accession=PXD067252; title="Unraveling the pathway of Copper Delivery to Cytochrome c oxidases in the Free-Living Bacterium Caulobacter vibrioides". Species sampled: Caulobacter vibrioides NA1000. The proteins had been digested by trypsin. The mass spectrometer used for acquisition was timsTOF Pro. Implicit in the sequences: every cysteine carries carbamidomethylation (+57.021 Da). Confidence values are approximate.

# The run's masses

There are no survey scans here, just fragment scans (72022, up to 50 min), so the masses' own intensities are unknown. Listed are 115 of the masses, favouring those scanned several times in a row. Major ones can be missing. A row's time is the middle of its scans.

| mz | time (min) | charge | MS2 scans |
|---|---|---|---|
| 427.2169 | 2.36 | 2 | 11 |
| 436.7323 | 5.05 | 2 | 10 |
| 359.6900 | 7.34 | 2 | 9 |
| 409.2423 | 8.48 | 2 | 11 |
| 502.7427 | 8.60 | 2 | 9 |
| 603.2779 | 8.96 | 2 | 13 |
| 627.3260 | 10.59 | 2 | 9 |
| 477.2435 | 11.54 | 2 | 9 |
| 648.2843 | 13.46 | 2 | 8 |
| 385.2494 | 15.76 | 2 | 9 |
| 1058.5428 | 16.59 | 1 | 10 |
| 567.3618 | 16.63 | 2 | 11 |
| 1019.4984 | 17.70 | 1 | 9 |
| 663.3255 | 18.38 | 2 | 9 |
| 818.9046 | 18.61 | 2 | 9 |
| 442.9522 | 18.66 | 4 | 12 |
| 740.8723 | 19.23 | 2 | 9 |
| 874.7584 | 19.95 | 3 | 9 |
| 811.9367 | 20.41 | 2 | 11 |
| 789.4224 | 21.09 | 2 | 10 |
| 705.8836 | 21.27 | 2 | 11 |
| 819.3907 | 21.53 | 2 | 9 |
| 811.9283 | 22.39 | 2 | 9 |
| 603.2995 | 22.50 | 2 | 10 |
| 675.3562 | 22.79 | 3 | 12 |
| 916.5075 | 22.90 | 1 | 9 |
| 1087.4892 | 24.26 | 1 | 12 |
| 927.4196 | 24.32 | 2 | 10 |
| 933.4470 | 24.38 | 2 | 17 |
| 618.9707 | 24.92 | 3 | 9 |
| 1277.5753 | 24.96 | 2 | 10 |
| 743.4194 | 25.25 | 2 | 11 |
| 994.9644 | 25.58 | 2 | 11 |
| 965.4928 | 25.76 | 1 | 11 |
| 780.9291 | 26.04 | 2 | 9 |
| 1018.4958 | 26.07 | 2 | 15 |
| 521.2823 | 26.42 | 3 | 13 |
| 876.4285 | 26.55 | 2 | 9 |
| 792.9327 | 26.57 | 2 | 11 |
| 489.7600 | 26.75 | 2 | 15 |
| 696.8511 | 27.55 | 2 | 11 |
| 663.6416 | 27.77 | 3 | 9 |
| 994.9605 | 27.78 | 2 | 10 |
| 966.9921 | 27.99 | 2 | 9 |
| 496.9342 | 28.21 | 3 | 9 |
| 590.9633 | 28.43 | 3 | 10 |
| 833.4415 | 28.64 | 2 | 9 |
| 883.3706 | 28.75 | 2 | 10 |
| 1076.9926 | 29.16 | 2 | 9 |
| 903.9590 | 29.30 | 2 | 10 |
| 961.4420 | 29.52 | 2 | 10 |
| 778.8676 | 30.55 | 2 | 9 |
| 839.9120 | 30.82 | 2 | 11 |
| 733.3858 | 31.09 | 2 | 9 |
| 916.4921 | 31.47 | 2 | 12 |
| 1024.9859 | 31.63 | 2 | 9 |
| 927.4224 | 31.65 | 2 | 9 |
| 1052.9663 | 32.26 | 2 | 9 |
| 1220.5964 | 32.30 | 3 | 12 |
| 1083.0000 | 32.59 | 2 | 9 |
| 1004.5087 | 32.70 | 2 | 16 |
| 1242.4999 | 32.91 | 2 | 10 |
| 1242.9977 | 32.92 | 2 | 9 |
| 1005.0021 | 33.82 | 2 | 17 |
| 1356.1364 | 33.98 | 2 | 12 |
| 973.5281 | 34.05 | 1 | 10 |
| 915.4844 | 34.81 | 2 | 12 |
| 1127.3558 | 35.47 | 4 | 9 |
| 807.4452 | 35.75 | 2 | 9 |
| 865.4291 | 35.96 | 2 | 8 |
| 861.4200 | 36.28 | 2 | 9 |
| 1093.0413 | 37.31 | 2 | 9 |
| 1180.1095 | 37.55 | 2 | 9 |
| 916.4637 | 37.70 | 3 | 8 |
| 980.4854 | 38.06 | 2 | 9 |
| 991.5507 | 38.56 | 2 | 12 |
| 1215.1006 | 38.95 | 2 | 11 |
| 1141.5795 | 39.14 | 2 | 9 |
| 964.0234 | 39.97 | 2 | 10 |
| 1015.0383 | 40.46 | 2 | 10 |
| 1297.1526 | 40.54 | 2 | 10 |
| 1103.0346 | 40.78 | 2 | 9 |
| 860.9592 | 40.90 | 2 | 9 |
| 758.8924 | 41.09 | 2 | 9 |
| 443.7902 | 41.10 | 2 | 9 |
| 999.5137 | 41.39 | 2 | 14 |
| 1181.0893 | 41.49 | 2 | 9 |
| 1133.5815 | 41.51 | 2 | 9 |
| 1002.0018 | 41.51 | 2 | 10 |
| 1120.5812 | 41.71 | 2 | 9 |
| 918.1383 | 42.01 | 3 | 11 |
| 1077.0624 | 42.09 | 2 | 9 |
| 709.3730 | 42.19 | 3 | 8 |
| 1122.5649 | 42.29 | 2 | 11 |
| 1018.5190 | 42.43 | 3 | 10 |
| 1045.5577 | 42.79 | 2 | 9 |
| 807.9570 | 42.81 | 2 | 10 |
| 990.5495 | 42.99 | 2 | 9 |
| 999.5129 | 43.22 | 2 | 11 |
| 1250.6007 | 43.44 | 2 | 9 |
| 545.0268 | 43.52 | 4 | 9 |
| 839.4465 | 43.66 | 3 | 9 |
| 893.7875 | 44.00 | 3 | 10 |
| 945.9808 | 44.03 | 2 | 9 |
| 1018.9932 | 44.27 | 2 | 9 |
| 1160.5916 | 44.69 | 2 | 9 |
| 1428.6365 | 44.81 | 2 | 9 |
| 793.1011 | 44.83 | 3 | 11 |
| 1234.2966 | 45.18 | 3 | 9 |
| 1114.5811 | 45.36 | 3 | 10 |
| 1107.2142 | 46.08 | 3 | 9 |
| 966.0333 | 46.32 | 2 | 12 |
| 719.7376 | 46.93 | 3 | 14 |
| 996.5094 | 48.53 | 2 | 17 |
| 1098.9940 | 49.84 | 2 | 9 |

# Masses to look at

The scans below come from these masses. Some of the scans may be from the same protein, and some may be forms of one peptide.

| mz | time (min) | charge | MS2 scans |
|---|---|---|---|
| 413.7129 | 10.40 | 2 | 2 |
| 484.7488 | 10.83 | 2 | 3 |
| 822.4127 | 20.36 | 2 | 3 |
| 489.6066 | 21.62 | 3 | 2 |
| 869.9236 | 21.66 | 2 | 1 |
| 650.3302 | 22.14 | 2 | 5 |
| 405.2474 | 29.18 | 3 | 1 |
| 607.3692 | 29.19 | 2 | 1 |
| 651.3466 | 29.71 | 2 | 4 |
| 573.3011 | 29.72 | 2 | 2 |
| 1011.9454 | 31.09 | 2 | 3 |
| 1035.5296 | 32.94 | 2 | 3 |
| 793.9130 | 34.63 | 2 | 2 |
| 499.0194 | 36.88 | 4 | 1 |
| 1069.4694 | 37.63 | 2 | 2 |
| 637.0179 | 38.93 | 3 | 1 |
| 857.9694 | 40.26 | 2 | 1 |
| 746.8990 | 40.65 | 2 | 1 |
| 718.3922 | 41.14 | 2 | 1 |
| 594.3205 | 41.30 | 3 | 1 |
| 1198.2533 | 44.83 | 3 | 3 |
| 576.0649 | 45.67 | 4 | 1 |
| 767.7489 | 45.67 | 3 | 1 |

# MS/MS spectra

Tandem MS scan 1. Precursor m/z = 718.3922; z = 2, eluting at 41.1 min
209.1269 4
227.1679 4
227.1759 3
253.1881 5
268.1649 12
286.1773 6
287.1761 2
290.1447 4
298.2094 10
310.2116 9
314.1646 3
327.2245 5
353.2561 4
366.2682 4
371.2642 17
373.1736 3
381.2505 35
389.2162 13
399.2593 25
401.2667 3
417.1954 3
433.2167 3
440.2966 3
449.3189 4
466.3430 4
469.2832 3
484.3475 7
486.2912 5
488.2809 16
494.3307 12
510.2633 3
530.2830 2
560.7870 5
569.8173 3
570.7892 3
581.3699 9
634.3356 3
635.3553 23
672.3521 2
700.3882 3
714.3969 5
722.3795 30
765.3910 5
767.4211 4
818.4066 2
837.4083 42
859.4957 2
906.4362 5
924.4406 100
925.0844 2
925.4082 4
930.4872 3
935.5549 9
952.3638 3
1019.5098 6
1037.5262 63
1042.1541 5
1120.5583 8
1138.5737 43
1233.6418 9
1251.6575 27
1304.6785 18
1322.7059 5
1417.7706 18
Plausible peptides:
#1 IALTLSDSFVVDR, 99%
Identified fragments: 268.1649: internal-ALT-H2O, 286.1773: internal-ALT, 290.1447: y2, 298.2094: b3, 371.2642: a4, 381.2505: b4-H2O, 389.2162: y3, 399.2593: b4, 417.1954: internal-TLSD, 488.2809: y4, 494.3307: b5-H2O, 510.2633: y9-H2O 2+, 560.7870: y10-H2O 2+, 581.3699: b6-H2O, 635.3553: y5, 714.3969: b7, 722.3795: y6, 837.4083: y7, 906.4362: y8-H2O, 924.4406: y8, 930.4872: b9-H2O, 1019.5098: y9-H2O, 1037.5262: y9, 1120.5583: y10-H2O, 1138.5737: y10, 1233.6418: y11-H2O, 1251.6575: y11, 1304.6785: y12-H2O, 1322.7059: y12

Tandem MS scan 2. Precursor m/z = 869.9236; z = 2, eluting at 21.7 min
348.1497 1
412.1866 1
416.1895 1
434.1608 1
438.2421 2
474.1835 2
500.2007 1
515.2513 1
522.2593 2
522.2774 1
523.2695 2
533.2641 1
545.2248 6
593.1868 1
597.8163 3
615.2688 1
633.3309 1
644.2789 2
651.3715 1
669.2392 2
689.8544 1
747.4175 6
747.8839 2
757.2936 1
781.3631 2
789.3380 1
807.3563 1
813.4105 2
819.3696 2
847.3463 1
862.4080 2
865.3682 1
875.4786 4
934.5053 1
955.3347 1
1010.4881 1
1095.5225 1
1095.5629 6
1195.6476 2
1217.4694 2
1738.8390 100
Plausible peptides:
#1 DETQAVYGQPKPYSR, 99%
Identified fragments: 438.2421: y7 2+, 474.1835: b4, 522.2593: y4, 545.2248: b5, 597.8163: y10 2+, 633.3309: y11 2+, 644.2789: b6, 747.4175: y6, 747.8839: y13 2+, 789.3380: b7-H2O, 807.3563: b7, 847.3463: b8-NH3, 875.4786: y7, 1095.5629: y9, 1738.8390: parent

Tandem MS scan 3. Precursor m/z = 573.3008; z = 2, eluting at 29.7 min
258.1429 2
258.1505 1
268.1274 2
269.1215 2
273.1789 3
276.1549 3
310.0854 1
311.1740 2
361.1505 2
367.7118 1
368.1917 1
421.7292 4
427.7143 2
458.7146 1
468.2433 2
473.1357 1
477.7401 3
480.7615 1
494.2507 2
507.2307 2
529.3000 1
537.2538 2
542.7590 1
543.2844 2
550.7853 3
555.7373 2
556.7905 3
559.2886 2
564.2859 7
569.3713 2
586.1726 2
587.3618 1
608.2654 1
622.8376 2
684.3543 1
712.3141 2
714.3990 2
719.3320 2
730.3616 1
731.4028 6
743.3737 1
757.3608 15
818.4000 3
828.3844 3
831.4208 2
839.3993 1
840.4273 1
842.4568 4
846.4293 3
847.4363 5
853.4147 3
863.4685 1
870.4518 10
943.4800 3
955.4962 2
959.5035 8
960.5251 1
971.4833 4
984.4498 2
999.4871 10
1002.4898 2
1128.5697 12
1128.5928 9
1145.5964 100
Plausible peptides:
#1 WLDRGELEK, 99%
Identified fragments: 258.1429: y2-H2O, 276.1549: y2, 731.4028: y6, 757.3608: b6, 846.4293: y7, 853.4147: b7-NH3, 870.4518: b7, 999.4871: b8, 1145.5964: parent

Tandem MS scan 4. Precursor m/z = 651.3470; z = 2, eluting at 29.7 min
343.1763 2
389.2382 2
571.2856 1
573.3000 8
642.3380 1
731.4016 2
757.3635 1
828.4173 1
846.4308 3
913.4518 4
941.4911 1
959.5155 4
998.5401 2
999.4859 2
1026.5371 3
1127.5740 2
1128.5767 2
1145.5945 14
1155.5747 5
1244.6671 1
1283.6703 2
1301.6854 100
Compared with scan 3, this peptide measures about 156.09 Da heavier. Shared peaks include scan 3's y6 and y7. Moved by the same mass: scan 3's b6 to 913.4518 (b8 here), b7 to 1026.5371 (b9 here), b8 to 1155.5747 (b10 here).
Plausible peptides:
#1 GVWLDRGELEK, 99%
Identified fragments: 343.1763: b3, 389.2382: y3, 571.2856: b5, 573.3000: y9 2+, 642.3380: parent-H2O 2+, 731.4016: y6, 828.4173: y7-H2O, 846.4308: y7, 913.4518: b8, 959.5155: y8, 998.5401: a9, 1026.5371: b9, 1127.5740: y9-H2O, 1128.5767: y9-NH3, 1145.5945: y9, 1155.5747: b10, 1244.6671: y10, 1301.6854: parent

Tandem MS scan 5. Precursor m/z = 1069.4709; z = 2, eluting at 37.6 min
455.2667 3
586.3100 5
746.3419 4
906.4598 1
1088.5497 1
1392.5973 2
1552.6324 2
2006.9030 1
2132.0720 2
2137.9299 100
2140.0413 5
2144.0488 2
Plausible peptides:
#1 MPLLMCPNCDASMQSVQR, 75%
#2 MPLLMCPNCDASM[Oxidation]QAVQR, 15%
More than one peptide fits the precursor and some of the fragments.
Identified fragments under the best match: 455.2667: b4, 586.3100: b5, 746.3419: b6, 906.4598: y8, 1392.5973: y12, 1552.6324: y13, 2006.9030: y17, 2137.9299: parent

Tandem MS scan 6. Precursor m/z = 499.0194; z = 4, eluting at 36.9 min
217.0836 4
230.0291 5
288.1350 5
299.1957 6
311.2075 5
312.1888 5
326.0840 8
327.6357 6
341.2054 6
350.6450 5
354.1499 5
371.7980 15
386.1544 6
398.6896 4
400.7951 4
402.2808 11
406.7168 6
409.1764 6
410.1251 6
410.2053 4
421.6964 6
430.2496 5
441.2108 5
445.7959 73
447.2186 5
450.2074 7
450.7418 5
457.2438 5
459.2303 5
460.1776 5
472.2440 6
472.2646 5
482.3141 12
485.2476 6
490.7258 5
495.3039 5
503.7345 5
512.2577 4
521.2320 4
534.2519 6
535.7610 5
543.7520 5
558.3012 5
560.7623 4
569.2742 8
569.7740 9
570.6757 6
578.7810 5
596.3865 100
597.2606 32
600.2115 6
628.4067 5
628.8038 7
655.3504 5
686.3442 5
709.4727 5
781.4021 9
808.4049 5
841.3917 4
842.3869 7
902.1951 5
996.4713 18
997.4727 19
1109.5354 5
Plausible peptides:
#1 DTKDHPFGVWTLPPVKR, 90%
Identified fragments: 217.0836: b2, 312.1888: internal-TLP, 402.2808: y3, 482.3141: y4-NH3, 490.7258: b9-NH3 2+, 596.3865: y5, 597.2606: b5, 709.4727: y6, 841.3917: b7, 997.4727: b9

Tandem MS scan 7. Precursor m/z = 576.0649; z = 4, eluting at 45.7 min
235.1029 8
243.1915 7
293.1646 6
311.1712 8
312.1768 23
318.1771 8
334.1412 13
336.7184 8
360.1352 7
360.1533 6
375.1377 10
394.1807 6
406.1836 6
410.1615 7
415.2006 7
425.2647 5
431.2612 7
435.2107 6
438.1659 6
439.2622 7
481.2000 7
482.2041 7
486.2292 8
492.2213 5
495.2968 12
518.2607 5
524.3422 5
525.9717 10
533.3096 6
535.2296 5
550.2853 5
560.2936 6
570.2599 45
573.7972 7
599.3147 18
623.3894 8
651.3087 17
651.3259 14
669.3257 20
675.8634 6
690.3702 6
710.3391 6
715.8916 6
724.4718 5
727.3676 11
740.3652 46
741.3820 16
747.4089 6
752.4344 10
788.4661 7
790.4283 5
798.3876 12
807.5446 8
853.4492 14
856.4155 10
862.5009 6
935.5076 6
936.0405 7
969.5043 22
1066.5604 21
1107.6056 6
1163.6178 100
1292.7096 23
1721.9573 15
Plausible peptides:
#1 VFADFFAVLKPGGVLAVEEHR, 99%
Identified fragments: 311.1712: internal-PGGV, 312.1768: y2, 318.1771: b3, 334.1412: internal-FAD, 415.2006: b4-H2O, 431.2612: internal-FAVL, 570.2599: y4, 573.7972: y11-NH3 2+, 651.3259: y5-H2O, 669.3257: y5, 715.8916: b14-H2O 2+, 740.3652: y6, 752.4344: y14 2+, 798.3876: b7, 853.4492: y7, 935.5076: y8-NH3, 1066.5604: y10, 1163.6178: y11, 1292.7096: b12, 1721.9573: y16

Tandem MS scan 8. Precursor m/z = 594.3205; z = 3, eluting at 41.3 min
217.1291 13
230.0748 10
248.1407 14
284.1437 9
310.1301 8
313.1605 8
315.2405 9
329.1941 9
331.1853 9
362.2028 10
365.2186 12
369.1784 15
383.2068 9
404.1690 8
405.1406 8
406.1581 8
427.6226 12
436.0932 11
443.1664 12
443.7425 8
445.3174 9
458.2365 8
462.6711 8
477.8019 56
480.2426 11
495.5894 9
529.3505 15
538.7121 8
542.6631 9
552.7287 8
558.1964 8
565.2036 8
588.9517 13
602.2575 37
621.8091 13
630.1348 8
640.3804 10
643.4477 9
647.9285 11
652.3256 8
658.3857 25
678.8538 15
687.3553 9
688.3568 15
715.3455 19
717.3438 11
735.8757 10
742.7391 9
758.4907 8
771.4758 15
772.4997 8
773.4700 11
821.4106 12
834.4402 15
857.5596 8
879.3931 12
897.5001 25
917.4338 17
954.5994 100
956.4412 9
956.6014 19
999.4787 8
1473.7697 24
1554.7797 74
Plausible peptides:
#1 LLAQIDKDFGSLDAFK, 90%
Identified fragments: 365.2186: y3, 480.2426: y4, 621.8091: y11 2+, 735.8757: b14-NH3 2+, 834.4402: y15 2+, 897.5001: b8, 999.4787: y9, 1554.7797: y14

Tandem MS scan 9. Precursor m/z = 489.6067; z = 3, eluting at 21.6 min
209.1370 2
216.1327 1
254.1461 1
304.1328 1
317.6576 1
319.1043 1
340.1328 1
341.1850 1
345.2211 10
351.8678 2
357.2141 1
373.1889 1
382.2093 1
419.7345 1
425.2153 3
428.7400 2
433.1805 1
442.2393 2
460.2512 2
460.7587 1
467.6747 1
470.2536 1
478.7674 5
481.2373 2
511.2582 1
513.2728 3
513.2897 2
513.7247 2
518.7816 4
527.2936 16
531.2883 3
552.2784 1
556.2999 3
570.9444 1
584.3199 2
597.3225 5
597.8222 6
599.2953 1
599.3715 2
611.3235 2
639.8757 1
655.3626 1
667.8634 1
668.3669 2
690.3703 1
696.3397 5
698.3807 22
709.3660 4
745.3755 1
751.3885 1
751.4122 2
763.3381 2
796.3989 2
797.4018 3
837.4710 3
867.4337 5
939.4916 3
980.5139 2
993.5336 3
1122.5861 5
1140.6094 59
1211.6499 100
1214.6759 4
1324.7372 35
Plausible peptides:
#1 AAIASPTRPAADVAR, 99%
Identified fragments: 341.1850: y7-H2O 2+, 345.2211: y3, 419.7345: y8-NH3 2+, 442.2393: y4-H2O, 460.2512: y4, 470.2536: y9-NH3 2+, 478.7674: y9 2+, 513.2728: y5-H2O, 518.7816: y10-NH3 2+, 527.2936: y10 2+, 531.2883: y5, 584.3199: y6-H2O, 597.3225: y12-H2O 2+, 597.8222: y12-NH3 2+, 698.3807: y14 2+, 751.4122: b8-NH3, 837.4710: y8-H2O, 939.4916: y9-NH3, 1122.5861: b12, 1140.6094: y11, 1211.6499: y12, 1324.7372: y13

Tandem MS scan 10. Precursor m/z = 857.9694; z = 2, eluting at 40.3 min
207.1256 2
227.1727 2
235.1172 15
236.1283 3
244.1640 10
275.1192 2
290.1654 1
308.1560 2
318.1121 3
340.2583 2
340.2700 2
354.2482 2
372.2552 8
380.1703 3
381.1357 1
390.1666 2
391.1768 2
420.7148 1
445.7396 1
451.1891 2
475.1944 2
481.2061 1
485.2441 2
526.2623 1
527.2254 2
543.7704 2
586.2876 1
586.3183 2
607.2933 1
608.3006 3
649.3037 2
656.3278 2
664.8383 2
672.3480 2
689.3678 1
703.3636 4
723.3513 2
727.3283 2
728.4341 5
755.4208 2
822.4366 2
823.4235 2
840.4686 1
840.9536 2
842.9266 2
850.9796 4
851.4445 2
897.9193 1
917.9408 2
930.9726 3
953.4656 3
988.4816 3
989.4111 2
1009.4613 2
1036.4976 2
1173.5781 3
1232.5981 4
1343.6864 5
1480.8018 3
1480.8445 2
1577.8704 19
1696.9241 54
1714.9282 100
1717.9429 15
Plausible peptides:
#1 HPYESLIFWGLKPK, 99%
Identified fragments: 207.1256: a2, 235.1172: b2, 244.1640: y2, 354.2482: y3-H2O, 372.2552: y3, 380.1703: b3-H2O, 390.1666: internal-PYE, 391.1768: internal-FWG, 420.7148: b7 2+, 485.2441: b8-H2O 2+, 527.2254: b4, 672.3480: b11 2+, 703.3636: internal-PYESLI, 727.3283: b6, 728.4341: y6, 1173.5781: b9, 1343.6864: b11, 1480.8018: y12, 1577.8704: y13, 1714.9282: parent

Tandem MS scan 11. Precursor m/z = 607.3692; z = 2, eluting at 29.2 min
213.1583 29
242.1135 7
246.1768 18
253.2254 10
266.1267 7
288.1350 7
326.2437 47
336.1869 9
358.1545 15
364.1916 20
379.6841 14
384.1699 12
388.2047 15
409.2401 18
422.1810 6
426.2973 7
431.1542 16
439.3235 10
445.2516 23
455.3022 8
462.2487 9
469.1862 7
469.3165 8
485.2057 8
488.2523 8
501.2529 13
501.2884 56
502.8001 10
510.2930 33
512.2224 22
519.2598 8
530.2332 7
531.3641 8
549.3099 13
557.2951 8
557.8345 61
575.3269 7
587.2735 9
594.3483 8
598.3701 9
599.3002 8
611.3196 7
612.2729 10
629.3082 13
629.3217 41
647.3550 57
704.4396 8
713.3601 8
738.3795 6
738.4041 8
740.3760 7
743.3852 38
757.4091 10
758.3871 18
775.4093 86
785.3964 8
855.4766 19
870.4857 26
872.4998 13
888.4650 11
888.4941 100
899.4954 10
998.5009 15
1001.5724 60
Plausible peptides:
#1 VLLIQHTYVK, 99%
Identified fragments: 213.1583: b2, 246.1768: y2, 326.2437: b3, 388.2047: y6 2+, 409.2401: y3, 439.3235: b4, 501.2884: y8 2+, 510.2930: y4, 530.2332: internal-QHTY, 549.3099: y9-NH3 2+, 557.8345: y9 2+, 598.3701: parent-H2O 2+, 647.3550: y5, 704.4396: b6, 757.4091: y6-H2O, 758.3871: y6-NH3, 775.4093: y6, 870.4857: y7-H2O, 888.4941: y7, 1001.5724: y8

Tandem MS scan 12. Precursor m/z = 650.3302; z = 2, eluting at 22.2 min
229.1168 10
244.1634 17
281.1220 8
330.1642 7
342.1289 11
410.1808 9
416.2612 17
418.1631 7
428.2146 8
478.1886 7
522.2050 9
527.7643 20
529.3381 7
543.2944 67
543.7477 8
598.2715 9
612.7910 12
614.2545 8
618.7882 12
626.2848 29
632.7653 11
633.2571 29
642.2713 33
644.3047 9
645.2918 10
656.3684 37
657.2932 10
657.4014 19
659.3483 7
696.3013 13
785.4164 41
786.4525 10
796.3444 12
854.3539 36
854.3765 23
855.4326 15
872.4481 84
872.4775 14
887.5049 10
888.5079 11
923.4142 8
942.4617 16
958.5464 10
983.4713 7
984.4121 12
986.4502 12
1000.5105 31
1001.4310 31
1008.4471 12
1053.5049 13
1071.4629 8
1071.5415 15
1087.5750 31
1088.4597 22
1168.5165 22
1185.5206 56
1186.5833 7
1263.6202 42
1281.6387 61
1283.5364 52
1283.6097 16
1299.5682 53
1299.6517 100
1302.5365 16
Plausible peptides:
#1 LDAQSEINANPK, 99%
Identified fragments: 229.1168: b2, 244.1634: y2, 330.1642: internal-SEI, 428.2146: b4, 527.7643: y10-NH3 2+, 543.2944: y5, 626.2848: b6-H2O, 656.3684: y6, 785.4164: y7, 854.3765: b8-NH3, 855.4326: y8-NH3, 872.4481: y8, 942.4617: b9, 983.4713: y9-NH3, 1000.5105: y9, 1071.5415: y10, 1186.5833: y11, 1299.6517: parent

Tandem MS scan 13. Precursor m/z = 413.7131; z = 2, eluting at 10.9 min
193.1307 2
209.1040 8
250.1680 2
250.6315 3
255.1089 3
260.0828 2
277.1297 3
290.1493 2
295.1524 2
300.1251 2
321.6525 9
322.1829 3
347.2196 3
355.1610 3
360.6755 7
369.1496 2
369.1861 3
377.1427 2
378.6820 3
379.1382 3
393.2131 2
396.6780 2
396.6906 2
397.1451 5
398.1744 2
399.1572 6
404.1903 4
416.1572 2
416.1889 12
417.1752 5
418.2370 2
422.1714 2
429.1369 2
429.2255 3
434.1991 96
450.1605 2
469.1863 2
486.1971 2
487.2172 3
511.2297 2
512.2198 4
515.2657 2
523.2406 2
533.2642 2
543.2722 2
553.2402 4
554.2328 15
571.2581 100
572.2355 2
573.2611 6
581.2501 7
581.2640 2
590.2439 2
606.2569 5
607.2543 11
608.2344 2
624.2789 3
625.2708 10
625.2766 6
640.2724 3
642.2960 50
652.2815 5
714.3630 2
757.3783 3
Plausible peptides:
#1 ALAHGSDR, 95%
Identified fragments: 209.1040: internal-AH, 277.1297: y5-H2O 2+, 290.1493: y2, 321.6525: y6 2+, 369.1861: y7-H2O 2+, 397.1451: internal-HGSD, 416.1889: y4-H2O, 417.1752: y4-NH3, 434.1991: y4, 554.2328: y5-NH3, 571.2581: y5, 624.2789: y6-H2O, 625.2708: y6-NH3, 642.2960: y6

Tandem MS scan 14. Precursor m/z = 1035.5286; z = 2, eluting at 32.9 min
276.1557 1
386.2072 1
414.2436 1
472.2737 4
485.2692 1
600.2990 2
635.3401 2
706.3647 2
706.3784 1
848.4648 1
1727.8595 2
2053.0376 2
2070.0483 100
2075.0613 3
Plausible peptides:
#1 GSVVAAN[Deamidated]GQLHEISAYPVEK, 90%
Identified fragments: 276.1557: y2, 472.2737: y4, 485.2692: b6, 600.2990: b7, 635.3401: y5, 706.3784: y6, 1727.8595: y16, 2070.0483: parent

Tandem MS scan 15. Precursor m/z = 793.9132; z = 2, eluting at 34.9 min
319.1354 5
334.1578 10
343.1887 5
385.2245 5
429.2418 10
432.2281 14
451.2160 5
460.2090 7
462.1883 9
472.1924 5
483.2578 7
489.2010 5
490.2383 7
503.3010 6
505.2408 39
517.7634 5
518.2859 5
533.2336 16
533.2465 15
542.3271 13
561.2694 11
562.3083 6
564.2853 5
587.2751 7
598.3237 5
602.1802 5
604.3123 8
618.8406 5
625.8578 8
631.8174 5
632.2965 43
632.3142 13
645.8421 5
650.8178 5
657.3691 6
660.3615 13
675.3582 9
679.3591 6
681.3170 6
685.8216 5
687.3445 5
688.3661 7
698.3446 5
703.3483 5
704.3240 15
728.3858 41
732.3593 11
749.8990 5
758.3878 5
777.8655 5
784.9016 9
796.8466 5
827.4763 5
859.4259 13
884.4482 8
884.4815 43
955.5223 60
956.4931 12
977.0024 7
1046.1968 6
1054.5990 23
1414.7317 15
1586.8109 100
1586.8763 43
Plausible peptides:
#1 ATGGT[Dehydrated]YVAGVADLANPK, 75%
#2 AT[Dehydrated]GGTYVAGVADLANPK, 10%
#3 something else, 15%
Same sequence; the site is what is uncertain.
Identified fragments under the best match: 429.2418: y4, 505.2408: a6, 533.2336: b6, 542.3271: y5, 632.2965: b7, 657.3691: y6, 679.3591: y14 2+, 703.3483: b8, 728.3858: y7, 758.3878: y16 2+, 784.9016: parent-H2O 2+, 827.4763: y8, 859.4259: b10, 884.4815: y9, 955.5223: y10, 1054.5990: y11, 1414.7317: y15, 1586.8109: parent

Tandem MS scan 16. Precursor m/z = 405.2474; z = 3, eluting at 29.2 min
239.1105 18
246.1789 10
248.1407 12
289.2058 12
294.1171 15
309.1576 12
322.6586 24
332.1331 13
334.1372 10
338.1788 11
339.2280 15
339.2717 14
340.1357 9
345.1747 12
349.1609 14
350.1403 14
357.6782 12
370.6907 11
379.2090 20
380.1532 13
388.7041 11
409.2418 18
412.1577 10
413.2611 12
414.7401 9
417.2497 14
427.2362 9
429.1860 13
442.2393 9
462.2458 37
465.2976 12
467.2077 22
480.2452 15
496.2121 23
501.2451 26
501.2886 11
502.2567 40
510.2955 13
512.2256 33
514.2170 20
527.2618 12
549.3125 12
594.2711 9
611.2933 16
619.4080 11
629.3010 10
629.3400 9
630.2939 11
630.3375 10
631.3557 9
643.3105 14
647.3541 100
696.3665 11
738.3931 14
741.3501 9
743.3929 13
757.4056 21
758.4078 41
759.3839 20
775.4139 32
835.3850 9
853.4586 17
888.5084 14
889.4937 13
The same neutral mass as scan 11, at another charge and at about the same time. The peaks in common include scan 11's y2, y3, y4, y5, y6, y7 and y8 2+.
Plausible peptides:
#1 VLLIQHTYVK, 99%
Identified fragments: 246.1789: y2, 379.2090: y6-H2O 2+, 409.2418: y3, 501.2451: internal-HTYV, 501.2886: y8 2+, 510.2955: y4, 549.3125: y9-NH3 2+, 629.3400: y5-H2O, 647.3541: y5, 757.4056: y6-H2O, 775.4139: y6, 888.5084: y7

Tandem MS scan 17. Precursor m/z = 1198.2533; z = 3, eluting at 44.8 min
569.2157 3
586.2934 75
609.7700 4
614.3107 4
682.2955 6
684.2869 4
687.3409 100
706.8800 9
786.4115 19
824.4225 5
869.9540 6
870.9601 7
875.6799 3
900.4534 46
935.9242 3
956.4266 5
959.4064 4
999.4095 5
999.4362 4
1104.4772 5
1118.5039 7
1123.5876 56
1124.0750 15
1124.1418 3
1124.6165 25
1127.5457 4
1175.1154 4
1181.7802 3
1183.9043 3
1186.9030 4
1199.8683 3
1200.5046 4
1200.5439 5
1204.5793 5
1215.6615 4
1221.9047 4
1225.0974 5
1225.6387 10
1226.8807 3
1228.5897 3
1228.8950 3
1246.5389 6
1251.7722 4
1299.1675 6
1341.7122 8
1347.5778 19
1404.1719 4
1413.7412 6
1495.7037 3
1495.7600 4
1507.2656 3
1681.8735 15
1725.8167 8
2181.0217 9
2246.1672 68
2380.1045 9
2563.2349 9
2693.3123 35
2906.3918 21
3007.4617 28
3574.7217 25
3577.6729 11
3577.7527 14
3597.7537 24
Plausible peptides:
#1 HDMNAIGCVFTTPPLAEGPATAQSLINVTPDAQR, 90%
Identified fragments: 569.2157: b5, 586.2934: y5, 682.2955: b6, 687.3409: y6, 706.8800: y13 2+, 786.4115: y7, 869.9540: y17 2+, 900.4534: y8, 956.4266: b18 2+, 1123.5876: y22 2+, 1246.5389: b11, 1341.7122: y12, 1347.5778: b12, 1404.1719: b27 2+, 1495.7037: b29-NH3 2+, 1495.7600: y14-H2O, 1681.8735: y16, 1725.8167: b16, 2181.0217: b21, 2246.1672: y22, 2380.1045: b23, 2563.2349: b25-NH3, 2693.3123: b26, 2906.3918: b28, 3007.4617: b29

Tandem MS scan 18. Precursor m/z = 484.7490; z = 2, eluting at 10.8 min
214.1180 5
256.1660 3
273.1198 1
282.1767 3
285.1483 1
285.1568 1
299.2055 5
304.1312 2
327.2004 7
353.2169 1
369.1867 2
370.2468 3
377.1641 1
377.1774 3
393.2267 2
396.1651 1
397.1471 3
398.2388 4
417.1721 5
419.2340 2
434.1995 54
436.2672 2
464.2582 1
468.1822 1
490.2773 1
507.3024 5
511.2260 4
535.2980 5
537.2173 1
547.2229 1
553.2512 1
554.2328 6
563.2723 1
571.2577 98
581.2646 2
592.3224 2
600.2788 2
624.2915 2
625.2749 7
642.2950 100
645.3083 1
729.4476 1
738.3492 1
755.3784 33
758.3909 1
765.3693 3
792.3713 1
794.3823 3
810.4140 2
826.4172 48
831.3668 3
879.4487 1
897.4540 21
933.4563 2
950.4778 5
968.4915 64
Against scan 13, the neutral mass is about 142.07 Da heavier. Shared peaks include that scan's y4, y5 and y6.
Plausible peptides:
#1 AAALAHGSDR, 99%
Identified fragments: 214.1180: b3, 256.1660: internal-AAL, 273.1198: y2-NH3, 299.2055: a4, 327.2004: b4, 369.1867: y7-H2O 2+, 370.2468: a5, 377.1774: y3, 393.2267: internal-ALAH, 397.1471: internal-HGSD, 398.2388: b5, 417.1721: y4-NH3, 434.1995: y4, 507.3024: a6, 535.2980: b6, 553.2512: y5-H2O, 554.2328: y5-NH3, 571.2577: y5, 592.3224: b7, 642.2950: y6, 738.3492: y7-NH3, 755.3784: y7, 794.3823: b9, 826.4172: y8, 879.4487: y9-H2O, 897.4540: y9, 968.4915: parent

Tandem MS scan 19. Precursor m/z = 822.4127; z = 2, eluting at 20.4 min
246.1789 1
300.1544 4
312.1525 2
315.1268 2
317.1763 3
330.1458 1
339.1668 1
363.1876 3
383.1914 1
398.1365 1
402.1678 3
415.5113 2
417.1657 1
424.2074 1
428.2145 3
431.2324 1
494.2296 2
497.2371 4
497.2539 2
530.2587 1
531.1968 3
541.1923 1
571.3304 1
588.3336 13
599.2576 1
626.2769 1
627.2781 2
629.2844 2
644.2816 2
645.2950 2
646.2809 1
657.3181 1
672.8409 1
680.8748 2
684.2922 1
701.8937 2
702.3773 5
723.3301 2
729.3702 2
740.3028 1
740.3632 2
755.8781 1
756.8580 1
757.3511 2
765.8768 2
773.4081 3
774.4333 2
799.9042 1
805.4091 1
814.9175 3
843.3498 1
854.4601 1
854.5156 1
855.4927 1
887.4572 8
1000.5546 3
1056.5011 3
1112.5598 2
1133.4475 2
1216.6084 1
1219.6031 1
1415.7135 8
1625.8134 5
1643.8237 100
Relative to scan 12, this peptide measures about 344.16 Da heavier. Recurring here: that scan's b4. Shifted by that mass: that scan's y2 to 588.3336 (y5 here), y5 to 887.4572 (y8 here), y6 to 1000.5546 (y9 here), y8 to 1216.6084 (y11 here), y10 to 1415.7135 (y13 here).
Plausible peptides:
#1 LDAQSEINANPKDTK, 99%
Identified fragments: 300.1544: b3, 315.1268: internal-DAQ, 363.1876: y3, 428.2145: b4, 497.2371: b5-H2O, 588.3336: y5, 626.2769: b6-H2O, 644.2816: b6, 672.8409: y12 2+, 702.3773: y6, 740.3632: b14-H2O 2+, 756.8580: y14-H2O 2+, 757.3511: y14-NH3 2+, 765.8768: y14 2+, 773.4081: y7, 887.4572: y8, 1000.5546: y9, 1056.5011: b10, 1112.5598: y10-NH3, 1216.6084: y11, 1415.7135: y13, 1643.8237: parent

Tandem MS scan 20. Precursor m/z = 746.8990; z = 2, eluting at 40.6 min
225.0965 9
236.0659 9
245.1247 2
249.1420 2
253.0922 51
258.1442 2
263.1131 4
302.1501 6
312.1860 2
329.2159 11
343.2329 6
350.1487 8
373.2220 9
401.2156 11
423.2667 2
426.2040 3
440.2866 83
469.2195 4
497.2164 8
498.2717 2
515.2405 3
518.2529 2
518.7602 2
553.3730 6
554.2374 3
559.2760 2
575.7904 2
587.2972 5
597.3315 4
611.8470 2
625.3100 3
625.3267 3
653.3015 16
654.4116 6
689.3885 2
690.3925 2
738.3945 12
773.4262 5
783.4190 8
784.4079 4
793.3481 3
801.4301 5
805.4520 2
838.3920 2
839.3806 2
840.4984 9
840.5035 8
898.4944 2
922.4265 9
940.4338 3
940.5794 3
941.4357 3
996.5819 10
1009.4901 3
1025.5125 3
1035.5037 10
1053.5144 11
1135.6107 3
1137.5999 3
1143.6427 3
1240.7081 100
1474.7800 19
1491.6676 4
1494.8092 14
Plausible peptides:
#1 DHPFGVWTLPPVK, 99%
Identified fragments: 225.0965: a2, 253.0922: b2, 302.1501: internal-PFG, 343.2329: y3, 350.1487: b3, 401.2156: internal-WTL, 423.2667: y4-NH3, 440.2866: y4, 469.2195: a4, 497.2164: b4, 498.2717: internal-WTLP, 518.2529: b9-H2O 2+, 553.3730: y5, 554.2374: b5, 575.7904: b10 2+, 587.2972: internal-PFGVW, 611.8470: y11-H2O 2+, 625.3100: a6, 653.3015: b6, 654.4116: y6, 689.3885: y12 2+, 738.3945: parent-NH3 2+, 839.3806: b7, 840.4984: y7, 922.4265: b8-H2O, 940.4338: b8, 996.5819: y9, 1035.5037: b9-H2O, 1053.5144: b9, 1143.6427: y10, 1240.7081: y11

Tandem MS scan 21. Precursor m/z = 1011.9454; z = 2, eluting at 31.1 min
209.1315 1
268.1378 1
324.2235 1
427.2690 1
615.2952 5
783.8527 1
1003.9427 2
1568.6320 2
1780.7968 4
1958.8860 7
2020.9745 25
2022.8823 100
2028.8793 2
Plausible peptides:
#1 PLLMCPNCDASM[Oxidation]QSVQR, 60%
#2 something else, 40%
Identified fragments: 324.2235: b3, 615.2952: b5, 1568.6320: y13, 2022.8823: parent

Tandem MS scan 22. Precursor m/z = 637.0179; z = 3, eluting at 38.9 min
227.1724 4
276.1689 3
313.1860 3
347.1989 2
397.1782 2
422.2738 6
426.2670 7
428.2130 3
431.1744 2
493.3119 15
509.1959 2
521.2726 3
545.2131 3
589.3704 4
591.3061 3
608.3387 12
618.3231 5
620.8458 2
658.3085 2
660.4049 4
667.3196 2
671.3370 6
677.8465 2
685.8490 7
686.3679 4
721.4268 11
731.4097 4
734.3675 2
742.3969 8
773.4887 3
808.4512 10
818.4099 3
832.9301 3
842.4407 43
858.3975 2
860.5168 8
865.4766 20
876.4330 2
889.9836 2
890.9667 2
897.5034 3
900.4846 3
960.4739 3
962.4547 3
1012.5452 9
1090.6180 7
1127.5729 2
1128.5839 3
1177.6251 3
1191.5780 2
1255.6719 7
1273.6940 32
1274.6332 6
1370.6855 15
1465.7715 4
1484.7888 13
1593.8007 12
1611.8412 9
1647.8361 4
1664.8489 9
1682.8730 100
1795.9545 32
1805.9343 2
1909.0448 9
Against scan 8, the neutral mass is about 128.09 Da heavier. Recurring here: that scan's b8. Shifted by that mass, divided by the ion's charge: scan 8's y3 to 493.3119 (y4 here), y4 to 608.3387 (y5 here), y9 to 1127.5729 (y10 here), y11 2+ to 685.8490 (y12 2+ here), y14 to 1682.8730 (y15 here).
Plausible peptides:
#1 LLAQIDKDFGSLDAFKK, 99%
Identified fragments: 227.1724: b2, 276.1689: internal-FK, 313.1860: internal-LAQ, 422.2738: y3, 426.2670: b4, 428.2130: internal-AQID, 493.3119: y4, 591.3061: y5-NH3, 608.3387: y5, 685.8490: y12 2+, 721.4268: y6, 742.3969: y13 2+, 808.4512: y7, 832.9301: y15-H2O 2+, 865.4766: y8, 889.9836: y16-NH3 2+, 897.5034: b8, 1012.5452: y9, 1127.5729: y10, 1128.5839: y10 isotope, 1255.6719: y11, 1370.6855: y12, 1465.7715: y13-H2O, 1593.8007: y14-H2O, 1611.8412: y14, 1664.8489: y15-H2O, 1682.8730: y15, 1795.9545: y16, 1909.0448: parent

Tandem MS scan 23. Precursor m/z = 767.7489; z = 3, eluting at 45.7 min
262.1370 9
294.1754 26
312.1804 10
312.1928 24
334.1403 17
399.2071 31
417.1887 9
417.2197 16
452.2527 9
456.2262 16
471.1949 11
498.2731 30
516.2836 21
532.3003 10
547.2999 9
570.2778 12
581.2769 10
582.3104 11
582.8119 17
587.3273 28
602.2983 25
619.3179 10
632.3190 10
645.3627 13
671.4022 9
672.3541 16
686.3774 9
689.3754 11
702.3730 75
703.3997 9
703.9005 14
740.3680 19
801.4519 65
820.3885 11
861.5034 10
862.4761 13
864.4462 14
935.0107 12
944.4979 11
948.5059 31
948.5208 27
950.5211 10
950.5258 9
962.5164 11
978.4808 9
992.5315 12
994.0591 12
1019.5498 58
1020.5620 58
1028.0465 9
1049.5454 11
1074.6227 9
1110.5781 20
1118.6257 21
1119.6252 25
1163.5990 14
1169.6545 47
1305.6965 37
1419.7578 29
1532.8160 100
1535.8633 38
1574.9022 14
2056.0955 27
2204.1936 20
Same neutral mass as scan 7, in a different charge state and at about the same time. Recurring here: scan 7's y2, y6 and y11.
Plausible peptides:
#1 VFADFFAVLKPGGVLAVEEHR, 90%
Identified fragments: 312.1804: y2, 582.3104: y11 2+, 740.3680: y6, 861.5034: y16 2+, 935.0107: y17 2+, 992.5315: y18 2+, 1019.5498: y19-NH3 2+, 1028.0465: y19 2+, 1049.5454: y10-NH3, 1163.5990: y11, 1574.9022: y15

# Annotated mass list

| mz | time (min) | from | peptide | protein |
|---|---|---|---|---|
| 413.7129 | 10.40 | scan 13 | ALAHGSDR | Fructokinase (A0A0H3CE85) |
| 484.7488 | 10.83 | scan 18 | AAALAHGSDR | Fructokinase (A0A0H3CE85) |
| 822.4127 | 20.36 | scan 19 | LDAQSEINANPKDTK | Methyltransferase (A0A0H3CA74) |
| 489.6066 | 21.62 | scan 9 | AAIASPTRPAADVAR | Methyltransferase (A0A0H3CA74) |
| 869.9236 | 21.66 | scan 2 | DETQAVYGQPKPYSR | Zn finger TFIIB-family transcription factor (A0A0H3CCI4) |
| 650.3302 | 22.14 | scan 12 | LDAQSEINANPK | Methyltransferase (A0A0H3CA74) |
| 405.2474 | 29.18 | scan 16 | VLLIQHTYVK | Phosphohydrolase, MutT-nudix family (A0A0H3C5V5) |
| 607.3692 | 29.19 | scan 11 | VLLIQHTYVK | Phosphohydrolase, MutT-nudix family (A0A0H3C5V5) |
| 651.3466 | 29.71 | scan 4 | GVWLDRGELEK | Zn finger TFIIB-family transcription factor (A0A0H3CCI4) |
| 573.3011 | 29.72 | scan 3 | WLDRGELEK | Zn finger TFIIB-family transcription factor (A0A0H3CCI4) |
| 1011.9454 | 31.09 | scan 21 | PLLMCPNCDASM[Oxidation]QSVQR (uncertain) | Zn finger TFIIB-family transcription factor (A0A0H3CCI4), if the peptide is right |
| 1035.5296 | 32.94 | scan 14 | GSVVAAN[Deamidated]GQLHEISAYPVEK | Fructokinase (A0A0H3CE85) |
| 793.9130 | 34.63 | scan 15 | ATGGT[Dehydrated]YVAGVADLANPK (site uncertain) | Methyltransferase (A0A0H3CA74) |
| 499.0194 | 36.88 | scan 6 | DTKDHPFGVWTLPPVKR | Methyltransferase (A0A0H3CA74) |
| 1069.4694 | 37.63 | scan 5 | MPLLMCPNCDASMQSVQR (uncertain) | Zn finger TFIIB-family transcription factor (A0A0H3CCI4), if the peptide is right |
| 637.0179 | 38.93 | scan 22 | LLAQIDKDFGSLDAFKK | Superoxide dismutase (A0A0H3C8Y7) |
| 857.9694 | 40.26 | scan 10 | HPYESLIFWGLKPK | Methyltransferase (A0A0H3CA74) |
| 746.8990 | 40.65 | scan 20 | DHPFGVWTLPPVK | Methyltransferase (A0A0H3CA74) |
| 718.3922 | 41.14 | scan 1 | IALTLSDSFVVDR | Fructokinase (A0A0H3CE85) |
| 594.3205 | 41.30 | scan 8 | LLAQIDKDFGSLDAFK | Superoxide dismutase (A0A0H3C8Y7) |
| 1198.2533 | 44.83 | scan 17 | HDMNAIGCVFTTPPLAEGPATAQSLINVTPDAQR | Fructokinase (A0A0H3CE85) |
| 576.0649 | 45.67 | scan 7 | VFADFFAVLKPGGVLAVEEHR | Methyltransferase (A0A0H3CA74) |
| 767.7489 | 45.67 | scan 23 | VFADFFAVLKPGGVLAVEEHR | Methyltransferase (A0A0H3CA74) |

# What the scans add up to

- Scans 1, 13, 14, 17 and 18: 5 peptides of Fructokinase (CCNA_03849, A0A0H3CE85). These scans cover residues 93-126, 173-182, 184-196 and 250-269 of its 329 residues.
- Scans 2, 3 and 4: 3 peptides of Zn finger TFIIB-family transcription factor (CCNA_02595, A0A0H3CCI4). These scans cover residues 31-41 and 48-62 of its 106 residues. Scans 5 and 21 may belong here too.
- Scans 6, 7, 9, 10, 12, 15, 19, 20 and 23: 8 peptides of Methyltransferase (CCNA_02340, A0A0H3CA74). These scans cover residues 31-45, 50-63, 86-102, 167-187 and 218-246 of its 280 residues.
- Scans 8 and 22: 2 peptides of Superoxide dismutase (CCNA_01855, A0A0H3C8Y7). These scans cover residues 132-148 of its 238 residues.